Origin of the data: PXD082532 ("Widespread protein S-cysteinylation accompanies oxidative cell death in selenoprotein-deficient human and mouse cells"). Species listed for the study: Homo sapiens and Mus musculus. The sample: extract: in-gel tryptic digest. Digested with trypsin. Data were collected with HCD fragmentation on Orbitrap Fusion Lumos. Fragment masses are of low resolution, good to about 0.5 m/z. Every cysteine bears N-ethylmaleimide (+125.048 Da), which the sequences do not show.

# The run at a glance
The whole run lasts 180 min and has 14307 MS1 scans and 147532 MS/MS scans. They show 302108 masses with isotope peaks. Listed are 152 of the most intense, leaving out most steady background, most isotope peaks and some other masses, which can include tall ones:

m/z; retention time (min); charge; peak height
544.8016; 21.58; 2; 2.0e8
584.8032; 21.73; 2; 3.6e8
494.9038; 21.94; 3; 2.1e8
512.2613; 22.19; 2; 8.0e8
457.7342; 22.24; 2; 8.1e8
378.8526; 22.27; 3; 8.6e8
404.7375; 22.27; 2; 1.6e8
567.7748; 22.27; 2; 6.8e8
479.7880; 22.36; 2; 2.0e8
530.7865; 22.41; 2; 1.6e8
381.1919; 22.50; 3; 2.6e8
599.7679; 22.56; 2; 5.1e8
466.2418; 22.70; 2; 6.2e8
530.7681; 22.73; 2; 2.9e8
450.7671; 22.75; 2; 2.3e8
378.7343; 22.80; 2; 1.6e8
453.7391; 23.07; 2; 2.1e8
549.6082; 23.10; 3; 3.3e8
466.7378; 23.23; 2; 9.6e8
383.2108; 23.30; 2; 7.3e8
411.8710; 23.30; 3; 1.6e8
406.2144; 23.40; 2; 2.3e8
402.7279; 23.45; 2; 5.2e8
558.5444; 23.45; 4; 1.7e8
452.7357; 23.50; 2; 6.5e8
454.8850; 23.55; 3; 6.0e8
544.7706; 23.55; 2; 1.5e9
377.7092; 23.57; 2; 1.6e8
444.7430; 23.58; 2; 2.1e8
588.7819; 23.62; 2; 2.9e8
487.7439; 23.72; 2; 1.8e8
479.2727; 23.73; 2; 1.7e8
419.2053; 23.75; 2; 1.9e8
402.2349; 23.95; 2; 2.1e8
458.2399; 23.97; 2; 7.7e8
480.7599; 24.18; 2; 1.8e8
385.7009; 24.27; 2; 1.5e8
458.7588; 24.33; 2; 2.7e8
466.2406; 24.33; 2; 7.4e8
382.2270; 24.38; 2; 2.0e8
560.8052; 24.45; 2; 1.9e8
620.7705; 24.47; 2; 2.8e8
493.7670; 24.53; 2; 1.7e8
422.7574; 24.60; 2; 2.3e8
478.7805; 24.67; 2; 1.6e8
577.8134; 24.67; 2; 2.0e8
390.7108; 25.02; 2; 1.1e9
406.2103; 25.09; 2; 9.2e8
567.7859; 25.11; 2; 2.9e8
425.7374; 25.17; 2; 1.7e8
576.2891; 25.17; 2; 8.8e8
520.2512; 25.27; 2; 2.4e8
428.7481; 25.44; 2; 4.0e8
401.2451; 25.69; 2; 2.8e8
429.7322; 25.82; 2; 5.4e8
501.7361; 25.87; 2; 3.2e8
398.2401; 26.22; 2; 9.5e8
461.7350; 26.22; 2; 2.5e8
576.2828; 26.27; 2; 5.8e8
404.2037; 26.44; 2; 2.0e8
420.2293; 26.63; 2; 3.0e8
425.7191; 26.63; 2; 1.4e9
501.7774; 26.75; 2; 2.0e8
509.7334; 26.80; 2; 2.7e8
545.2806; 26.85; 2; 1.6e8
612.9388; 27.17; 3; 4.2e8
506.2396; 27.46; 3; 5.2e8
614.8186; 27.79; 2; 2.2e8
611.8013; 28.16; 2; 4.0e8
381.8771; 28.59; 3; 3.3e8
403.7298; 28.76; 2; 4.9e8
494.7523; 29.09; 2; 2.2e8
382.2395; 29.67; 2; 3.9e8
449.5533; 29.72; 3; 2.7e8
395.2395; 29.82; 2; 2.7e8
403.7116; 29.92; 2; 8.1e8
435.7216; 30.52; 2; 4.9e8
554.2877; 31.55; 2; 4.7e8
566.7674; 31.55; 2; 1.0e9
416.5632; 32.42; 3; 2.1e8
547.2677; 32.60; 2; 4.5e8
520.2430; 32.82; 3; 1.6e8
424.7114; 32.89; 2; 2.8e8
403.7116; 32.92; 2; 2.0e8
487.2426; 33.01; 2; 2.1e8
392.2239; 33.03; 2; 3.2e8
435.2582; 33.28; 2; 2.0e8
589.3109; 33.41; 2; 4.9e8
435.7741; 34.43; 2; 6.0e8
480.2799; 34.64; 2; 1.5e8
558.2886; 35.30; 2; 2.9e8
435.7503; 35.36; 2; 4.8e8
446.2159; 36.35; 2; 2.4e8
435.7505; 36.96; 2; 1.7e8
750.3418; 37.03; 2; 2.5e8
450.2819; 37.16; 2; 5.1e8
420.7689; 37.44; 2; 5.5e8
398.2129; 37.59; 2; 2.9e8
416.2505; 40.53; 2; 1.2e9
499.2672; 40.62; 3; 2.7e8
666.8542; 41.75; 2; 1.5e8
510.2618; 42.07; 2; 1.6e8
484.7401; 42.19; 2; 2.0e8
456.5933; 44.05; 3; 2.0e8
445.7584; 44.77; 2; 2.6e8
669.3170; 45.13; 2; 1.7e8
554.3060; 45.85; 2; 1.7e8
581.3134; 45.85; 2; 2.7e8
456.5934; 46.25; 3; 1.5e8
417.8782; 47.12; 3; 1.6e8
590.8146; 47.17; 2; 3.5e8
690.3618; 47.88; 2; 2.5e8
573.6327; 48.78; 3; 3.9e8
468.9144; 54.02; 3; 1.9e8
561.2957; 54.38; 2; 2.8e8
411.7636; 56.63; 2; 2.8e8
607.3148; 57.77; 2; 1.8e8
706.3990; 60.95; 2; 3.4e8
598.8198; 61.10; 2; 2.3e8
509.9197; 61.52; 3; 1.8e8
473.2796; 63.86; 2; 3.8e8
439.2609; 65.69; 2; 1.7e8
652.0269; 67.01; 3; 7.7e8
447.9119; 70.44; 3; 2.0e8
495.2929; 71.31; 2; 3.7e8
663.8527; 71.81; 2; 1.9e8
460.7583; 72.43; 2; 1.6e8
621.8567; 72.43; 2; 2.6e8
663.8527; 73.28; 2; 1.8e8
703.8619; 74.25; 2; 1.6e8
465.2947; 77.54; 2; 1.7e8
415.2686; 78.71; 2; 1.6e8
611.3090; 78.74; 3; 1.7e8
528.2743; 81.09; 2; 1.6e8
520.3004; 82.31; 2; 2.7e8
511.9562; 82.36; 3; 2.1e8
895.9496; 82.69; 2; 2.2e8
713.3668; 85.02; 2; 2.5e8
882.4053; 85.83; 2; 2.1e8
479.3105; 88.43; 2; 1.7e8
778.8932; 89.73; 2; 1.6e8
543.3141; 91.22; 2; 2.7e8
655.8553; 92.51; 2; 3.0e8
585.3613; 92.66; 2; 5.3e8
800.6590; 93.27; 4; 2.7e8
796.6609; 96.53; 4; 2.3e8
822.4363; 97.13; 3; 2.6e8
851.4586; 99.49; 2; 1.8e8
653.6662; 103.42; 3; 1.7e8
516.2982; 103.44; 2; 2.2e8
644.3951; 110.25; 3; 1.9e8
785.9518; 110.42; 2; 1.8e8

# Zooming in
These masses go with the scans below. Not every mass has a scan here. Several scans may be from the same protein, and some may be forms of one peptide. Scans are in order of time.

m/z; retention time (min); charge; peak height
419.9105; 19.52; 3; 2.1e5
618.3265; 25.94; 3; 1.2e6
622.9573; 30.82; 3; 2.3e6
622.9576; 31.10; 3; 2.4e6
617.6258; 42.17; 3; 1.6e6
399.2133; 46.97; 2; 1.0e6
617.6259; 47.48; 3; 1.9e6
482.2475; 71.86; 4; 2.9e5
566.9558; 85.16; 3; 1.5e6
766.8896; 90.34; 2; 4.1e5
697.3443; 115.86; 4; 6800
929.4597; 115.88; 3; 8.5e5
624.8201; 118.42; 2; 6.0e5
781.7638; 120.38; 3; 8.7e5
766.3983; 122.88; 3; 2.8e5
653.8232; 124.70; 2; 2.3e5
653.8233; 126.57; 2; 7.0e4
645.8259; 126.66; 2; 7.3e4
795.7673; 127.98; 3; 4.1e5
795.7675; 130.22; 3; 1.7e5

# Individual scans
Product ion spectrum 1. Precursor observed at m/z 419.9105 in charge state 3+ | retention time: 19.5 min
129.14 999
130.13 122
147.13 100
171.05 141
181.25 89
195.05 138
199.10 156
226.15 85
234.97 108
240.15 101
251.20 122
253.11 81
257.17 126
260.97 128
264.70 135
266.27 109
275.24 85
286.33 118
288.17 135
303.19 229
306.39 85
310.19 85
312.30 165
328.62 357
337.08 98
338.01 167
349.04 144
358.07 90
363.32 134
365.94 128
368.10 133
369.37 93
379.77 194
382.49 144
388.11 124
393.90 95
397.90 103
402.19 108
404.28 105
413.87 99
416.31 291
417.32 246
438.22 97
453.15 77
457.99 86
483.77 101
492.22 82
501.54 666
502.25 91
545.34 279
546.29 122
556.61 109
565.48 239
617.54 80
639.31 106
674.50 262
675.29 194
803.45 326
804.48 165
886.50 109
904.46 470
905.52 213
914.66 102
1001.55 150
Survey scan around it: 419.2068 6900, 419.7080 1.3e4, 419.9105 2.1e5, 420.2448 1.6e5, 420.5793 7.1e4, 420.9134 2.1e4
Leading candidate: KKPTEEEIRK
Probability correct: 99%
Peaks accounted for: {"y1-H2O or b2^2": 129.14, "y1": 147.13, "b2-NH3": 240.15, "b2": 257.17, "y2": 303.19, "y5-H2O^2 or y8-H2O^3": 328.62, "y5^2": 338.01, "y6^2": 402.19, "y3": 416.31, "y7^2": 453.15, "y8^2": 501.54, "y4": 545.34, "y4 13C": 546.29, "b9^2 or y9-H2O^2": 556.61, "y9^2": 565.48, "y5": 674.50, "y6": 803.45, "y6 13C": 804.48, "y7": 904.46, "y7 13C": 905.52, "y8": 1001.55}

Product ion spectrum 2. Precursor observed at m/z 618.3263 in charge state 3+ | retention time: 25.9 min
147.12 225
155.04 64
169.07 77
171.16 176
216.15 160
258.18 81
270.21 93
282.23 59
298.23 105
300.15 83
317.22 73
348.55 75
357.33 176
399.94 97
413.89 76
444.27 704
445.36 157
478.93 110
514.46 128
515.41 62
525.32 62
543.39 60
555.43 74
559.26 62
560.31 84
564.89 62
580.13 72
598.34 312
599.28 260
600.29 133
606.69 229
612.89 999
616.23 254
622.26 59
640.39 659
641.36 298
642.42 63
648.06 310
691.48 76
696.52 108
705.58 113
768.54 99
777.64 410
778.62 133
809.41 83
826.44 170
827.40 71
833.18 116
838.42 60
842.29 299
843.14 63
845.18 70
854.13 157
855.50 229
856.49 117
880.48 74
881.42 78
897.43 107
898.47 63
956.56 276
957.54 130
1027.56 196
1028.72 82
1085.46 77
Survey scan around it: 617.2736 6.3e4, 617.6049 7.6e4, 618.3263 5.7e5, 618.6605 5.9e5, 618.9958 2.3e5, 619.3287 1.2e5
Leading candidate: (ac)-KEGSDGPLATSKPVPAEK
Probability correct: 90%
Peaks accounted for: {"y1": 147.12, "b1": 171.16, "y2-H2O": 258.18, "b2-H2O": 282.23, "b2": 300.15, "b7^2 or b3": 357.33, "y4 or b4": 444.27, "y9^2": 478.93, "y10^2": 514.46, "y5-H2O": 525.32, "b5": 559.26, "b12-H2O^2 or b6-H2O": 598.34, "b6": 616.23, "y6": 640.39, "y6 13C": 641.36, "y13^2": 648.06, "b14-H2O^2 or y14-H2O^2": 696.52, "y14^2 or b14^2": 705.58, "y7": 768.54, "y16^2": 777.64, "b8-NH3": 809.41, "b8": 826.44, "b8 13C": 827.40, "y17-H2O^2": 833.18, "y8-NH3": 838.42, "y17^2": 842.29, "b17^2": 854.13, "y8": 855.50, "y8 13C": 856.49, "b9-NH3": 880.48, "b9": 897.43, "b9 13C": 898.47, "y9": 956.56, "y9 13C": 957.54, "y10": 1027.56, "y10 13C": 1028.72, "b11": 1085.46}

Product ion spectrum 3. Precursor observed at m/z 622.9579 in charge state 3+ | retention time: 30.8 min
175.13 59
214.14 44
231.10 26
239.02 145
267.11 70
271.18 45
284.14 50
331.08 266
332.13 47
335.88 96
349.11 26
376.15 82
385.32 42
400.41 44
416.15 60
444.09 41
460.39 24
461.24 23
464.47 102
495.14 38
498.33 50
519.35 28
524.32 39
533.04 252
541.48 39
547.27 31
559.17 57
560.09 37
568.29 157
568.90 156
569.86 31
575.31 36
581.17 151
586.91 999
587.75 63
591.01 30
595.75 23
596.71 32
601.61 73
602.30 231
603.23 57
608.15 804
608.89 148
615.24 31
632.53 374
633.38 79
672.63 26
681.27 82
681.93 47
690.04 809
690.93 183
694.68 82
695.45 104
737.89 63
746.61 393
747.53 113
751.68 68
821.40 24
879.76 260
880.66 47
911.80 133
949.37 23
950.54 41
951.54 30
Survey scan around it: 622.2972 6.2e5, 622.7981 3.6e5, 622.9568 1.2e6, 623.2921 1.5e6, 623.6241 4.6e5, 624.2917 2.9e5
Leading candidate: CM(ox)IDQAHQEERPIR
Probability correct: 99%
Peaks accounted for: {"y1": 175.13, "y5^2": 335.88, "b2": 376.15, "y3": 385.32, "y7^2": 464.47, "y8^2": 533.04, "y4": 541.48, "y9^2": 568.29, "y10^2": 632.53, "y11^2": 690.04, "y12^2": 746.61}

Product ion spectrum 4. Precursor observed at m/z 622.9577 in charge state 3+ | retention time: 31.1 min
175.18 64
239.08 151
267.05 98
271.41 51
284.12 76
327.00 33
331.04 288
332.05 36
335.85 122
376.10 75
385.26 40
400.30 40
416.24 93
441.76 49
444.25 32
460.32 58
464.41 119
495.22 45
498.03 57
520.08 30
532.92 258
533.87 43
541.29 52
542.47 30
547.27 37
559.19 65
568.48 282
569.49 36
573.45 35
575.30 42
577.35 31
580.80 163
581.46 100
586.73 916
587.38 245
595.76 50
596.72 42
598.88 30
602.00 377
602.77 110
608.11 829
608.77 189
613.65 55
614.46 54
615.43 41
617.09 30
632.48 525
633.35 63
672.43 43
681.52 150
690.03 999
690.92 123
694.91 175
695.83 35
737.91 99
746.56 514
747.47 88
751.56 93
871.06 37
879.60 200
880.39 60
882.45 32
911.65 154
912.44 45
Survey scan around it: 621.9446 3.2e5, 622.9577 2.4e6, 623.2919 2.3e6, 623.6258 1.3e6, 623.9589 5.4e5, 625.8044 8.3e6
The same precursor as scan 3 and at about the same time. Shared peaks include scan 3's y4, y5^2, y7^2, y8^2, y9^2, y10^2, y11^2 and y12^2.
Leading candidate: CM(ox)IDQAHQEERPIR
Probability correct: 99%
Peaks accounted for: {"y1": 175.18, "y5^2": 335.85, "b2": 376.10, "y3": 385.26, "y7^2": 464.41, "y8^2": 532.92, "y4": 541.29, "y9^2": 568.48, "y10^2": 632.48, "y11^2": 690.03, "y12^2": 746.56}

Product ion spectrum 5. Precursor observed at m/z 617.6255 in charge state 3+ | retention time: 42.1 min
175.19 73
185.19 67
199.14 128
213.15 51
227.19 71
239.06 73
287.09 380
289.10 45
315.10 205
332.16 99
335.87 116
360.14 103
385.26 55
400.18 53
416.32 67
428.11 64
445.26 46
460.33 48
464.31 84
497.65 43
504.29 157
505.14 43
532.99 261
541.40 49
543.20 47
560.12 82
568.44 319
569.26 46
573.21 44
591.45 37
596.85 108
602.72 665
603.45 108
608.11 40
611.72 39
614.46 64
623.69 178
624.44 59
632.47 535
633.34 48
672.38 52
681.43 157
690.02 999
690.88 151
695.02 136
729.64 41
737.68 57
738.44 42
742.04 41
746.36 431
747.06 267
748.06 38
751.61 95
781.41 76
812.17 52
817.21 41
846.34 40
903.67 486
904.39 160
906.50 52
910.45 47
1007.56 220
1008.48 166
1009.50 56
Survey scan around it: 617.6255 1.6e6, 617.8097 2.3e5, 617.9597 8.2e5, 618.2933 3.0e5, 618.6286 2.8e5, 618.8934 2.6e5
Against scan 4, the neutral mass is about 16.00 Da lighter. Shared peaks include scan 4's y4, y5^2, y7^2, y8^2, y9^2, y10^2, y11^2 and y12^2. Moved by the same mass: that scan's b2 to 360.14.
Leading candidate: CMIDQAHQEERPIR
Probability correct: 99%
Peaks accounted for: {"y1": 175.19, "a2": 332.16, "y5^2": 335.87, "b2": 360.14, "y3": 385.26, "a3": 445.26, "y7^2": 464.31, "y8^2": 532.99, "y4": 541.40, "y9^2": 568.44, "b9^2": 591.45, "y10^2": 632.47, "y11^2": 690.02, "y12^2": 746.36, "y6-H2O": 781.41, "y13^2": 812.17}

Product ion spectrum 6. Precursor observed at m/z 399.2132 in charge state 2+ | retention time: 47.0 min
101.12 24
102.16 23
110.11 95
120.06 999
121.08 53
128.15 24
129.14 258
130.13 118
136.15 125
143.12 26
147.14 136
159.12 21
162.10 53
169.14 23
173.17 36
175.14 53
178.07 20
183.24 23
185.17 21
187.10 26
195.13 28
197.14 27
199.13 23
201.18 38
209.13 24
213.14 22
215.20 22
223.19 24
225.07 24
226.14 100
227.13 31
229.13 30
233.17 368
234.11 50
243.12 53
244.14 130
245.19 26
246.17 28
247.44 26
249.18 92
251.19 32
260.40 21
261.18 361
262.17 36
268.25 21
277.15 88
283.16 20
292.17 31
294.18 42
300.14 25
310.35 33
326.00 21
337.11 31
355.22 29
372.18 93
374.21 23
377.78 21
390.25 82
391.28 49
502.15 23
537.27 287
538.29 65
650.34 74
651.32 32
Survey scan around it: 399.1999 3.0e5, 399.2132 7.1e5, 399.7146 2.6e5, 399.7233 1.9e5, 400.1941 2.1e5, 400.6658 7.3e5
Leading candidate: (ac)-SLFFGGK
Probability correct: 80%
Close rivals: something unlisted (prob. 20%)
Peaks accounted for: {"immonium F": 120.06, "y1-H2O": 129.14, "y1": 147.14, "y2-NH3": 187.10, "a2": 215.20, "b2-H2O": 225.07, "b2-NH3": 226.14, "y3-NH3": 244.14, "y3": 261.18, "b3-H2O": 372.18, "b4": 537.27}

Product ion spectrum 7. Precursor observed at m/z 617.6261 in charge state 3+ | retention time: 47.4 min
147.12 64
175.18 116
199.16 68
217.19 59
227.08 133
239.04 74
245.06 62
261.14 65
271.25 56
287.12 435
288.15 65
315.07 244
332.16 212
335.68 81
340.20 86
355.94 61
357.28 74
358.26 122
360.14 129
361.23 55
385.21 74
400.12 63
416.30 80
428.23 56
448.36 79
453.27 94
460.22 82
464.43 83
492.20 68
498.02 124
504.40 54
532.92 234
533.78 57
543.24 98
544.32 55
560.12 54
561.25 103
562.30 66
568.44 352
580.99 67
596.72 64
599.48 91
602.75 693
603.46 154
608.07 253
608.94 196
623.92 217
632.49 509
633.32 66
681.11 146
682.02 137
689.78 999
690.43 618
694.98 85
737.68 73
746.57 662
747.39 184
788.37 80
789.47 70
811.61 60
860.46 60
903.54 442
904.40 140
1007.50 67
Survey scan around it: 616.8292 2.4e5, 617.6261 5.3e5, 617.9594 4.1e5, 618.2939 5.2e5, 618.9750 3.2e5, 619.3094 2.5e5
Same precursor as scan 5, but 5 min later. The peaks in common include that scan's y3, y5^2, y7^2, y8^2, y9^2, y10^2, y11^2 and y12^2.
Leading candidate: CMIDQAHQEERPIR
Probability correct: 99%
Peaks accounted for: {"y1": 175.18, "a2": 332.16, "y5^2": 335.68, "b2": 360.14, "y3": 385.21, "y7^2": 464.43, "y12^3": 498.02, "y8^2": 532.92, "y9^2": 568.44, "y10^2": 632.49, "y11^2": 689.78, "y12^2": 746.57}

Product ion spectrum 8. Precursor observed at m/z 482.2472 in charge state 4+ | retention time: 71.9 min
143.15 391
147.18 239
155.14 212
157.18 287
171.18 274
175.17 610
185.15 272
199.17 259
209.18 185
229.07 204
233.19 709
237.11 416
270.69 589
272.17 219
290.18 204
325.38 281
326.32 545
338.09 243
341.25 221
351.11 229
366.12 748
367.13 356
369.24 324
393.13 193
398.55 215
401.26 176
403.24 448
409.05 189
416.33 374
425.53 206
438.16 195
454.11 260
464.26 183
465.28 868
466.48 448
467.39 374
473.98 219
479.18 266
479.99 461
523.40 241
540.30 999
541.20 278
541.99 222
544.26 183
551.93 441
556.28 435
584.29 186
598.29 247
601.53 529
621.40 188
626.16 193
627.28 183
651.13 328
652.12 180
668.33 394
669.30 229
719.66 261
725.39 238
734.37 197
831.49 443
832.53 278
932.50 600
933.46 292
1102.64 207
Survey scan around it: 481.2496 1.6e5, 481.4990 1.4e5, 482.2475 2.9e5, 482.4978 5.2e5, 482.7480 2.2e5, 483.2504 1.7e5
Leading candidate: FICHVVGITYQHIDR
Probability correct: 99%
Peaks accounted for: {"y1-H2O": 157.18, "y1": 175.17, "a2": 233.19, "y4^2": 270.69, "y2-H2O": 272.17, "y2": 290.18, "y10^3": 401.26, "y3": 403.24, "y6^2": 416.33, "y12^3": 479.99, "y8^2": 523.40, "y4": 540.30, "y4 13C": 541.20, "y9^2": 551.93, "y13^3": 556.28, "a4": 598.29, "y10^2": 601.53, "b4": 626.16, "y11^2": 651.13, "y5": 668.33, "y12^2": 719.66, "b5": 725.39, "y6": 831.49, "y6 13C": 832.53, "y7": 932.50, "y7 13C": 933.46, "y9": 1102.64}

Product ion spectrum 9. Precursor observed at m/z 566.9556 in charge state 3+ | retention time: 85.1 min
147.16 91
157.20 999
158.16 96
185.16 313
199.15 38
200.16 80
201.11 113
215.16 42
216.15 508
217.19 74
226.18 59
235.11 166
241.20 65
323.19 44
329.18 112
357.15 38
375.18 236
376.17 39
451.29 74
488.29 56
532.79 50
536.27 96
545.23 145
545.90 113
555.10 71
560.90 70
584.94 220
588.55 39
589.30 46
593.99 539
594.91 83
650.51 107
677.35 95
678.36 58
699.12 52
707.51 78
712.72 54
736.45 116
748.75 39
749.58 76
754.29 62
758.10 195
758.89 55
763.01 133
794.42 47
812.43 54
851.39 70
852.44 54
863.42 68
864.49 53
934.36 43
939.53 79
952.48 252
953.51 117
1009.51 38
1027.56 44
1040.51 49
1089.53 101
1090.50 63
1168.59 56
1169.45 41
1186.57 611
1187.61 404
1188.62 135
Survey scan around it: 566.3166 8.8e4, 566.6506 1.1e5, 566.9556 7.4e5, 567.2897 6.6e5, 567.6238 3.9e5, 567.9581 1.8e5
Leading candidate: ALTNLPHTDFTLCK
Probability correct: 99%
Peaks accounted for: {"y1": 147.16, "a2": 157.20, "b2": 185.16, "y2-H2O": 357.15, "y2": 375.18, "y2 13C": 376.17, "y3": 488.29, "y8-H2O^2": 536.27, "y8^2": 545.23, "y9-H2O^2": 584.94, "y4": 589.30, "y9^2": 593.99, "y10^2": 650.51, "y11^2": 707.51, "y5": 736.45, "y12^2": 758.10, "y6": 851.39, "y7": 952.48, "y7 13C": 953.51, "y8": 1089.53, "y8 13C": 1090.50, "y9-H2O": 1168.59, "y9-H2O 13C": 1169.45, "y9": 1186.57, "y9 13C": 1187.61}

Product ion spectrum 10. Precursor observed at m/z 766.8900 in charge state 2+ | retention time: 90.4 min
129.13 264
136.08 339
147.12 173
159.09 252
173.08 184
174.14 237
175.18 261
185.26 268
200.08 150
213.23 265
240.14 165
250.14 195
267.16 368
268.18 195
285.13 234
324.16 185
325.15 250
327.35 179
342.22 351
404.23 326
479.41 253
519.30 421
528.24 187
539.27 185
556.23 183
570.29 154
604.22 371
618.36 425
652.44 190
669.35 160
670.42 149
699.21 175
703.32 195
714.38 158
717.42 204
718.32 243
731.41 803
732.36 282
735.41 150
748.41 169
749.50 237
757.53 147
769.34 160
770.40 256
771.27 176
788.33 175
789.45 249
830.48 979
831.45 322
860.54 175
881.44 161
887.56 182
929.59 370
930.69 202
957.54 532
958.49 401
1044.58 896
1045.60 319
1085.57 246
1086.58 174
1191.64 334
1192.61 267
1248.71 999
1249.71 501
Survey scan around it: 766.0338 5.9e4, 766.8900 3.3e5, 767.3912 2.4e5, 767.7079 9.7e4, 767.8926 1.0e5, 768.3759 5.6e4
Leading candidate: (ac)-NQGFDVVLVDTAGR
Probability correct: 75%
Close rivals: something unlisted (prob. 25%)
Peaks accounted for: {"a1": 129.13, "y1": 175.18, "b2-H2O": 267.16, "b2": 285.13, "b3-H2O": 324.16, "b3-NH3": 325.15, "b3": 342.22, "y4": 404.23, "y5": 519.30, "b5": 604.22, "y6": 618.36, "b6": 703.32, "y7-NH3": 714.38, "y7": 731.41, "y7 13C": 732.36, "y8": 830.48, "y8 13C": 831.45, "y9": 929.59, "y9 13C": 930.69, "y10": 1044.58, "y10 13C": 1045.60, "y11": 1191.64, "y11 13C": 1192.61, "y12": 1248.71, "y12 13C": 1249.71}

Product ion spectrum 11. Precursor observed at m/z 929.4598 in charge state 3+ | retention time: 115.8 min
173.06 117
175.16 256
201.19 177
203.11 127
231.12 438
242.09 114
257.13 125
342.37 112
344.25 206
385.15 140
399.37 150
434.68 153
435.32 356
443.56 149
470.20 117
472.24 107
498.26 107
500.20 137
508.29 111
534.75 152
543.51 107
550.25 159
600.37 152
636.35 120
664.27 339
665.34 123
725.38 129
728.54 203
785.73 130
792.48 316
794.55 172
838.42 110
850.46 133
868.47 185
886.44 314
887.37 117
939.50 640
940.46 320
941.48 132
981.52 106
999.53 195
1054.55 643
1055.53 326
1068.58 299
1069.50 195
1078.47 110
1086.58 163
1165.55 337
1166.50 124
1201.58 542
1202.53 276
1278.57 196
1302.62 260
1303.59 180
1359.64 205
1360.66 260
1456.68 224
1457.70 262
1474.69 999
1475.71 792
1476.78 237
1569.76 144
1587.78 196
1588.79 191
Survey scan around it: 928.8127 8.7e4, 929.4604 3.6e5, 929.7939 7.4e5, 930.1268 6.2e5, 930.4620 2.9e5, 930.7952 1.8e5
Leading candidate: TEIQQQSALSLLN(deam)GTFDFQNDFLR
Probability correct: 90%
Peaks accounted for: {"y1": 175.16, "a2": 203.11, "b2": 231.12, "b3": 344.25, "y3": 435.32, "y7^2": 470.20, "b4": 472.24, "y4": 550.25, "b5": 600.37, "y5": 664.27, "y5 13C": 665.34, "b6": 728.54, "y6": 792.48, "y13^2": 794.55, "b8-H2O": 868.47, "b8": 886.44, "b8 13C": 887.37, "y7": 939.50, "y7 13C": 940.46, "b9-H2O": 981.52, "b9": 999.53, "y8": 1054.55, "y8 13C": 1055.53, "b10-H2O": 1068.58, "b10": 1086.58, "y9": 1201.58, "y9 13C": 1202.53, "y22^2": 1278.57, "y10": 1302.62, "y10 13C": 1303.59, "y11": 1359.64, "y12-H2O": 1456.68, "y12-NH3": 1457.70, "y12": 1474.69, "y12 13C": 1475.71, "y13-H2O": 1569.76, "y13": 1587.78, "y13 13C": 1588.79}

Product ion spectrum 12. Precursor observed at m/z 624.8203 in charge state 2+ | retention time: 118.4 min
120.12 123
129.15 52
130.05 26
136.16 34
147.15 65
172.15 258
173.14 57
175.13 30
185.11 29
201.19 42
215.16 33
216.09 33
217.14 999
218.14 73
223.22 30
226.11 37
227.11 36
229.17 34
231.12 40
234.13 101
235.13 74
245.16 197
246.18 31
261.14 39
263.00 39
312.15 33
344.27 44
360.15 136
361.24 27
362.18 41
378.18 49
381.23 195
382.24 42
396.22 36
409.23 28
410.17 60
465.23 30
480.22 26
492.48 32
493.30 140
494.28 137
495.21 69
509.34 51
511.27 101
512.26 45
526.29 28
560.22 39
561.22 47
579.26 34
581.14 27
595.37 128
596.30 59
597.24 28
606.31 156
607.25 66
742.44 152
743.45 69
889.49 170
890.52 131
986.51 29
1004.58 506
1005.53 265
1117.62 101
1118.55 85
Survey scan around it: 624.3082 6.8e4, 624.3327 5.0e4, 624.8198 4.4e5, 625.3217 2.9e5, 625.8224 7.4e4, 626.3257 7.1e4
Leading candidate: MLDFFTIFSK
Probability correct: 99%
Peaks accounted for: {"immonium F": 120.12, "y1-H2O": 129.15, "y1": 147.15, "y2-H2O": 216.09, "a2": 217.14, "y2": 234.13, "b2": 245.16, "b3": 360.15, "b3 13C": 361.24, "y3": 381.23, "y3 13C": 382.24, "y4": 494.28, "y5": 595.37, "y5 13C": 596.30, "y6": 742.44, "y6 13C": 743.45, "y7": 889.49, "y8-H2O": 986.51, "y8": 1004.58, "y8 13C": 1005.53, "y9": 1117.62, "y9 13C": 1118.55}

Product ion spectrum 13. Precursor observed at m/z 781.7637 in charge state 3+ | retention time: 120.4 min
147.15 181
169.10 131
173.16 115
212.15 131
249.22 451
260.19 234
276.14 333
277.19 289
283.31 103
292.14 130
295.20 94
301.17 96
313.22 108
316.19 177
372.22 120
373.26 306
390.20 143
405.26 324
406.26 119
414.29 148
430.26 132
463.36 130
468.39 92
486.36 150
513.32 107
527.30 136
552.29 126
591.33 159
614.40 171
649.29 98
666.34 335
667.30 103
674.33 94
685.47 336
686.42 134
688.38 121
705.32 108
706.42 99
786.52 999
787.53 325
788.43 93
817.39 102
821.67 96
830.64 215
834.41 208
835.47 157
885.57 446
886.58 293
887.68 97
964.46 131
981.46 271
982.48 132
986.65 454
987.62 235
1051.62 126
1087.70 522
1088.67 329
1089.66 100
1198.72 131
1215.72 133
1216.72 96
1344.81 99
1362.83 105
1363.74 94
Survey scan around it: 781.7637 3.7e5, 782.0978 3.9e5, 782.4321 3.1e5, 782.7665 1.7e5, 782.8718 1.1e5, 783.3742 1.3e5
Leading candidate: LYQFNPAFFQTTVTAQILLK
Probability correct: 99%
Peaks accounted for: {"y1": 147.15, "a2": 249.22, "y2": 260.19, "y3": 373.26, "b3": 405.26, "b3 13C": 406.26, "y4-H2O": 468.39, "y4": 486.36, "b4": 552.29, "y5": 614.40, "b5-NH3": 649.29, "b5": 666.34, "b5 13C": 667.30, "y6": 685.47, "y6 13C": 686.42, "y7": 786.52, "y7 13C": 787.53, "b7-NH3": 817.39, "b7": 834.41, "y8": 885.57, "y8 13C": 886.58, "b8-NH3": 964.46, "b8": 981.46, "b8 13C": 982.48, "y9": 986.65, "y9 13C": 987.62, "y10": 1087.70, "y10 13C": 1088.67, "y11-NH3": 1198.72, "y11": 1215.72, "y11 13C": 1216.72, "y12-H2O": 1344.81, "y12": 1362.83, "y12 13C": 1363.74}

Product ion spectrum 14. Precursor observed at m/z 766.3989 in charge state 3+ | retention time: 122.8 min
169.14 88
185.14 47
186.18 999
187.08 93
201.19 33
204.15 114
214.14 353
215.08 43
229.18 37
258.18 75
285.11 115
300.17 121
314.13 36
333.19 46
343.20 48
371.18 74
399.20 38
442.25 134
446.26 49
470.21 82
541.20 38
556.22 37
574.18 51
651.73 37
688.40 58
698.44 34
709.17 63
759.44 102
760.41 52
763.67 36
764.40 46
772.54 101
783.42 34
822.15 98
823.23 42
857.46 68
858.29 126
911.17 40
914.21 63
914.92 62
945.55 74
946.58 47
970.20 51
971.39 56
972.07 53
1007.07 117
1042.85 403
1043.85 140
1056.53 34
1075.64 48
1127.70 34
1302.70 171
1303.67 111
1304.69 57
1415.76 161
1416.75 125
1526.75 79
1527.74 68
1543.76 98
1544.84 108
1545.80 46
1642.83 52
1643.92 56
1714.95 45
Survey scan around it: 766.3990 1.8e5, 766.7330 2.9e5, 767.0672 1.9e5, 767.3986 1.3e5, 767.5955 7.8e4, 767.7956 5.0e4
Leading candidate: NVAADIAVQLCESVANKLEGK
Probability correct: 99%
Peaks accounted for: {"a2 or y2-H2O": 186.18, "y2": 204.15, "b2": 214.14, "b3": 285.11, "y3": 333.19, "y4": 446.26, "y11^2": 651.73, "y6": 688.40, "y7": 759.44, "y7 13C": 760.41, "y13^2": 772.54, "y14^2": 822.15, "y15^2": 857.46, "y16^2": 914.21, "y9": 945.55, "y9 13C": 946.58, "y17^2": 971.39, "y18^2": 1007.07, "y19^2": 1042.85, "y10-H2O": 1056.53, "y11": 1302.70, "y11 13C": 1303.67, "y12": 1415.76, "y12 13C": 1416.75, "y13-NH3": 1526.75, "y13-NH3 13C": 1527.74, "y13": 1543.76, "y13 13C": 1544.84, "y14": 1642.83, "y14 13C": 1643.92}

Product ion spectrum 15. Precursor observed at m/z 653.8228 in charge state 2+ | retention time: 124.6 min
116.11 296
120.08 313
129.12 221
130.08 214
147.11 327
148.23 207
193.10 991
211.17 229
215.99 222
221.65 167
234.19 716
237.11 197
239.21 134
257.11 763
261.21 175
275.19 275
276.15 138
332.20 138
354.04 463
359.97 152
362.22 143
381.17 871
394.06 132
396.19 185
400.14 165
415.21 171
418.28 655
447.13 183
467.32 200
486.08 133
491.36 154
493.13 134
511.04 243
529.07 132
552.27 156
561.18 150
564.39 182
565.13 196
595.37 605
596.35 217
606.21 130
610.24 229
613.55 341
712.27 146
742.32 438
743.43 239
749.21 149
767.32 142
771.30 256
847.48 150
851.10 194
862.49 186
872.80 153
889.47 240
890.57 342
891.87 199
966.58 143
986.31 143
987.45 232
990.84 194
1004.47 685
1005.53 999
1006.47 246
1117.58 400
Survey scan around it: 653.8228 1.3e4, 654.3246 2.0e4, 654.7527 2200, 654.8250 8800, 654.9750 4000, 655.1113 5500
Relative to scan 12, the neutral mass is about 58.01 Da heavier. The peaks in common include scan 12's y1, y2, y3, y5, y6, y7, y8 and y9. Shifted by that mass: scan 12's b3 to 418.28.
Leading candidate: (ac)-M(ox)LDFFTIFSK
Probability correct: 99%
Peaks accounted for: {"immonium F": 120.08, "y1-H2O": 129.12, "y1": 147.11, "y2": 234.19, "a2": 275.19, "y3": 381.17, "b3-H2O": 400.14, "b3": 418.28, "b4": 565.13, "y5": 595.37, "y5 13C": 596.35, "b5": 712.27, "y6": 742.32, "y6 13C": 743.43, "y7": 889.47, "y8-NH3": 987.45, "y8": 1004.47, "y9": 1117.58}

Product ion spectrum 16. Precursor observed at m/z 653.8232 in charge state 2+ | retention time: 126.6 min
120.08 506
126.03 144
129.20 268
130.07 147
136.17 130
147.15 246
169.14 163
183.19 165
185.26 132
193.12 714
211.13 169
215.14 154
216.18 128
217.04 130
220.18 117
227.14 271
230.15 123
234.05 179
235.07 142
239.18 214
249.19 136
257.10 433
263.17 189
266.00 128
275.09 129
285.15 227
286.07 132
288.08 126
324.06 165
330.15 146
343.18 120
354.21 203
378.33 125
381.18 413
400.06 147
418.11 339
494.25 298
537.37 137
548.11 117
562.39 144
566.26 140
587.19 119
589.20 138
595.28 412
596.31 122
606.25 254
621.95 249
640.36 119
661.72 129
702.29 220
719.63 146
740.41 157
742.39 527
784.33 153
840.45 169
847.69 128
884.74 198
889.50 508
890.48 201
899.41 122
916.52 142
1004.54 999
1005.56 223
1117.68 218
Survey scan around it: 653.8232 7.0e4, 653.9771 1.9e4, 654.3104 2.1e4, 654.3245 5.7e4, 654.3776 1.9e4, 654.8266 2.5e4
The same precursor as scan 15, but 2 min later. The peaks in common include that scan's y1, y2, y3, y5, y6, y7, y8 and y9.
Leading candidate: (ac)-M(ox)LDFFTIFSK
Probability correct: 99%
Peaks accounted for: {"immonium F": 120.08, "y1": 147.15, "y2": 234.05, "a2": 275.09, "b2-H2O": 285.15, "y3": 381.18, "b3-H2O": 400.06, "b3": 418.11, "y4": 494.25, "y5": 595.28, "y5 13C": 596.31, "y6": 742.39, "y7": 889.50, "y7 13C": 890.48, "y8": 1004.54, "y8 13C": 1005.56, "y9": 1117.68}

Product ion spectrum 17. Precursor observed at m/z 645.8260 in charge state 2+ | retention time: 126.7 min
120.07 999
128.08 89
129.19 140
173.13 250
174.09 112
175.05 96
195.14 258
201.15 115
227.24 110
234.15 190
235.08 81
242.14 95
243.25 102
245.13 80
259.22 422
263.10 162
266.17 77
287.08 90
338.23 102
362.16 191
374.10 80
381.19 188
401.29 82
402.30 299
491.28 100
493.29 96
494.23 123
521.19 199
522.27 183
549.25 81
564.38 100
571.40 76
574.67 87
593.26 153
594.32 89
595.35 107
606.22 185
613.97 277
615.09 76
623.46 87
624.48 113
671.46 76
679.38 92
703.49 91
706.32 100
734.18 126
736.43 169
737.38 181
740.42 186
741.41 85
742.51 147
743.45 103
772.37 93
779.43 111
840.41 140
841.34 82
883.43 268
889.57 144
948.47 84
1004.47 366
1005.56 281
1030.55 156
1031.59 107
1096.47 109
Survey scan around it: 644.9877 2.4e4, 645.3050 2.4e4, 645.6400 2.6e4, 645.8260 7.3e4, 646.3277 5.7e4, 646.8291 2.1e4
Relative to scan 15, this peptide measures about 15.99 Da lighter. The peaks in common include scan 15's y2, y3, y5, y6, y7 and y8. Shifted by that mass: scan 15's b3 to 402.30, b4 to 549.25.
Leading candidate: (ac)-MLDFFTIFSK
Probability correct: 99%
Peaks accounted for: {"immonium F": 120.07, "y1-H2O": 129.19, "y2": 234.15, "a2": 259.22, "b2": 287.08, "a3": 374.10, "y3": 381.19, "b3": 402.30, "y4": 494.23, "a4": 521.19, "b4": 549.25, "y5": 595.35, "y6": 742.51, "b6-H2O": 779.43, "y7": 889.57, "y8": 1004.47, "y8 13C": 1005.56}

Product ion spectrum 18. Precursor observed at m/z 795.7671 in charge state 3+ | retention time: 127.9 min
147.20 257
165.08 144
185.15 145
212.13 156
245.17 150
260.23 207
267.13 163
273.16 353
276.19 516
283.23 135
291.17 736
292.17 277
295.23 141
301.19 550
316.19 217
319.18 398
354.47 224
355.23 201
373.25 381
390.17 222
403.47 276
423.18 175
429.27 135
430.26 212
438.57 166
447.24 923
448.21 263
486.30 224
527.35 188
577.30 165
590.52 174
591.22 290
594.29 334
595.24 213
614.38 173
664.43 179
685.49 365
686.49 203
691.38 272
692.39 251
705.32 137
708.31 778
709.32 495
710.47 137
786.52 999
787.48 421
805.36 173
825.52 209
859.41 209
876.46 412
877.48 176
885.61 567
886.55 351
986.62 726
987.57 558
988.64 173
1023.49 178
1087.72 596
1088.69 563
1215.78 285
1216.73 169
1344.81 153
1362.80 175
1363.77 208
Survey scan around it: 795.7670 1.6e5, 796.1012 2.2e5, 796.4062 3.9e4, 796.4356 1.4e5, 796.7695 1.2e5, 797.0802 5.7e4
Relative to scan 13, the neutral mass is about 42.01 Da heavier. Shared peaks include scan 13's y5, y6, y7, y8, y9, y10, y11 and y12. Shifted by that mass: that scan's b3 to 447.24, b4 to 594.29, b5 to 708.31, b7 to 876.46, b8 to 1023.49.
Leading candidate: (ac)-LYQFNPAFFQTTVTAQILLK
Probability correct: 50%
Close rivals: something unlisted (prob. 50%)
Peaks accounted for: {"y1": 147.20, "y2": 260.23, "a2": 291.17, "b2-H2O": 301.19, "b2": 319.18, "y3": 373.25, "b3-H2O": 429.27, "b3-NH3": 430.26, "b3": 447.24, "b3 13C": 448.21, "y4": 486.30, "b4-NH3": 577.30, "b4": 594.29, "y5": 614.38, "y6": 685.49, "y6 13C": 686.49, "b11-H2O^2 or b5-NH3": 691.38, "b5": 708.31, "y7": 786.52, "y7 13C": 787.48, "b6": 805.36, "b7-NH3": 859.41, "b7": 876.46, "b7 13C": 877.48, "y8": 885.61, "y9": 986.62, "y9 13C": 987.57, "b8": 1023.49, "y10": 1087.72, "y11": 1215.78, "y11 13C": 1216.73, "y12-H2O": 1344.81, "y12": 1362.80}

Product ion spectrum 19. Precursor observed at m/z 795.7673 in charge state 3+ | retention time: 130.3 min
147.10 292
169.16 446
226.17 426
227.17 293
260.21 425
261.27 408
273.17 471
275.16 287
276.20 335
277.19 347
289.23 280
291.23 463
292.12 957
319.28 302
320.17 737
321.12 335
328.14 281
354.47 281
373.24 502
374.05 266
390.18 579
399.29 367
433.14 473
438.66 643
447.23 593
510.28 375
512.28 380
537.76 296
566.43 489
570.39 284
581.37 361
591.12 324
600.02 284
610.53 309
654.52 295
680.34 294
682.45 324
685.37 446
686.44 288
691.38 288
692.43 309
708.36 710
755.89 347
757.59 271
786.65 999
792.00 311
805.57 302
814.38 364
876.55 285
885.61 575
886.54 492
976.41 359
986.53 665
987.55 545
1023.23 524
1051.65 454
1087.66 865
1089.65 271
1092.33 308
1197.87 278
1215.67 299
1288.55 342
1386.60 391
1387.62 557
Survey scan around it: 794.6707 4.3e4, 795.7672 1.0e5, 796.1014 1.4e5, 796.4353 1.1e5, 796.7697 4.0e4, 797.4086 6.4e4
Compared with scan 13, this peptide measures about 42.01 Da heavier. Recurring here: that scan's y2, y3, y6, y7, y8, y9, y10 and y11. Moved by the same mass: that scan's b3 to 447.23, b5 to 708.36, b7 to 876.55.
Leading candidate: (ac)-LYQFNPAFFQTTVTAQILLK
Probability correct: 70%
Close rivals: something unlisted (prob. 30%)
Peaks accounted for: {"y1": 147.10, "y2": 260.21, "a2": 291.23, "b2": 319.28, "y3": 373.24, "b3": 447.23, "a5": 680.34, "y6": 685.37, "b11-H2O^2 or b5-NH3": 691.38, "b5": 708.36, "y13^2": 755.89, "y7": 786.65, "b7": 876.55, "y8": 885.61, "y9": 986.53, "y10": 1087.66, "y11": 1215.67}

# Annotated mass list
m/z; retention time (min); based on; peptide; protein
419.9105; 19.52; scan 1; KKPTEEEIRK; ANKZF1
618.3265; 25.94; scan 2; (ac)-KEGSDGPLATSKPVPAEK; SRPRA
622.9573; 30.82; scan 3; CM(ox)IDQAHQEERPIR; EIF3K
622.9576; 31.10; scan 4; CM(ox)IDQAHQEERPIR; EIF3K
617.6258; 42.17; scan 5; CMIDQAHQEERPIR; EIF3K
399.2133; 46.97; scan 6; (ac)-SLFFGGK (uncertain); ANKZF1, if the peptide is right
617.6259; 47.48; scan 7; CMIDQAHQEERPIR; EIF3K
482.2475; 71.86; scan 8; FICHVVGITYQHIDR; EIF3K
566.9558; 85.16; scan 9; ALTNLPHTDFTLCK; EIF3K
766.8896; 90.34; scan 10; (ac)-NQGFDVVLVDTAGR (uncertain); SRPRA, if the peptide is right
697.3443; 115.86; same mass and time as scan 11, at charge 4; TEIQQQSALSLLN(deam)GTFDFQNDFLR; SRPRA
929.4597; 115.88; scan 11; TEIQQQSALSLLN(deam)GTFDFQNDFLR; SRPRA
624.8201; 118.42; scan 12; MLDFFTIFSK; SRPRA
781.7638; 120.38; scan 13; LYQFNPAFFQTTVTAQILLK; EIF3K
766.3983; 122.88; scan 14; NVAADIAVQLCESVANKLEGK; SRPRA
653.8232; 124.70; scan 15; (ac)-M(ox)LDFFTIFSK; SRPRA
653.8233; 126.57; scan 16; (ac)-M(ox)LDFFTIFSK; SRPRA
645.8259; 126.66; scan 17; (ac)-MLDFFTIFSK; SRPRA
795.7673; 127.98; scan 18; (ac)-LYQFNPAFFQTTVTAQILLK (uncertain); EIF3K, if the peptide is right
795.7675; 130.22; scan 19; (ac)-LYQFNPAFFQTTVTAQILLK (uncertain); EIF3K, if the peptide is right

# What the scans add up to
- Scans 2, 11, 12, 14, 15, 16 and 17: 4 peptides of Signal recognition particle receptor subunit alpha (SRPRA, P08240, Homo sapiens). These scans cover residues 1-10, 96-119, 174-191 and 353-373 of its 638 residues. Scan 10 may belong here too.
- Scans 3, 4, 5, 7, 8, 9 and 13: 4 peptides of Eukaryotic translation initiation factor 3 subunit K (EIF3K, Q9UBQ5, Homo sapiens). These scans cover residues 53-100 and 141-155 of its 218 residues. Scans 18 and 19 may belong here too.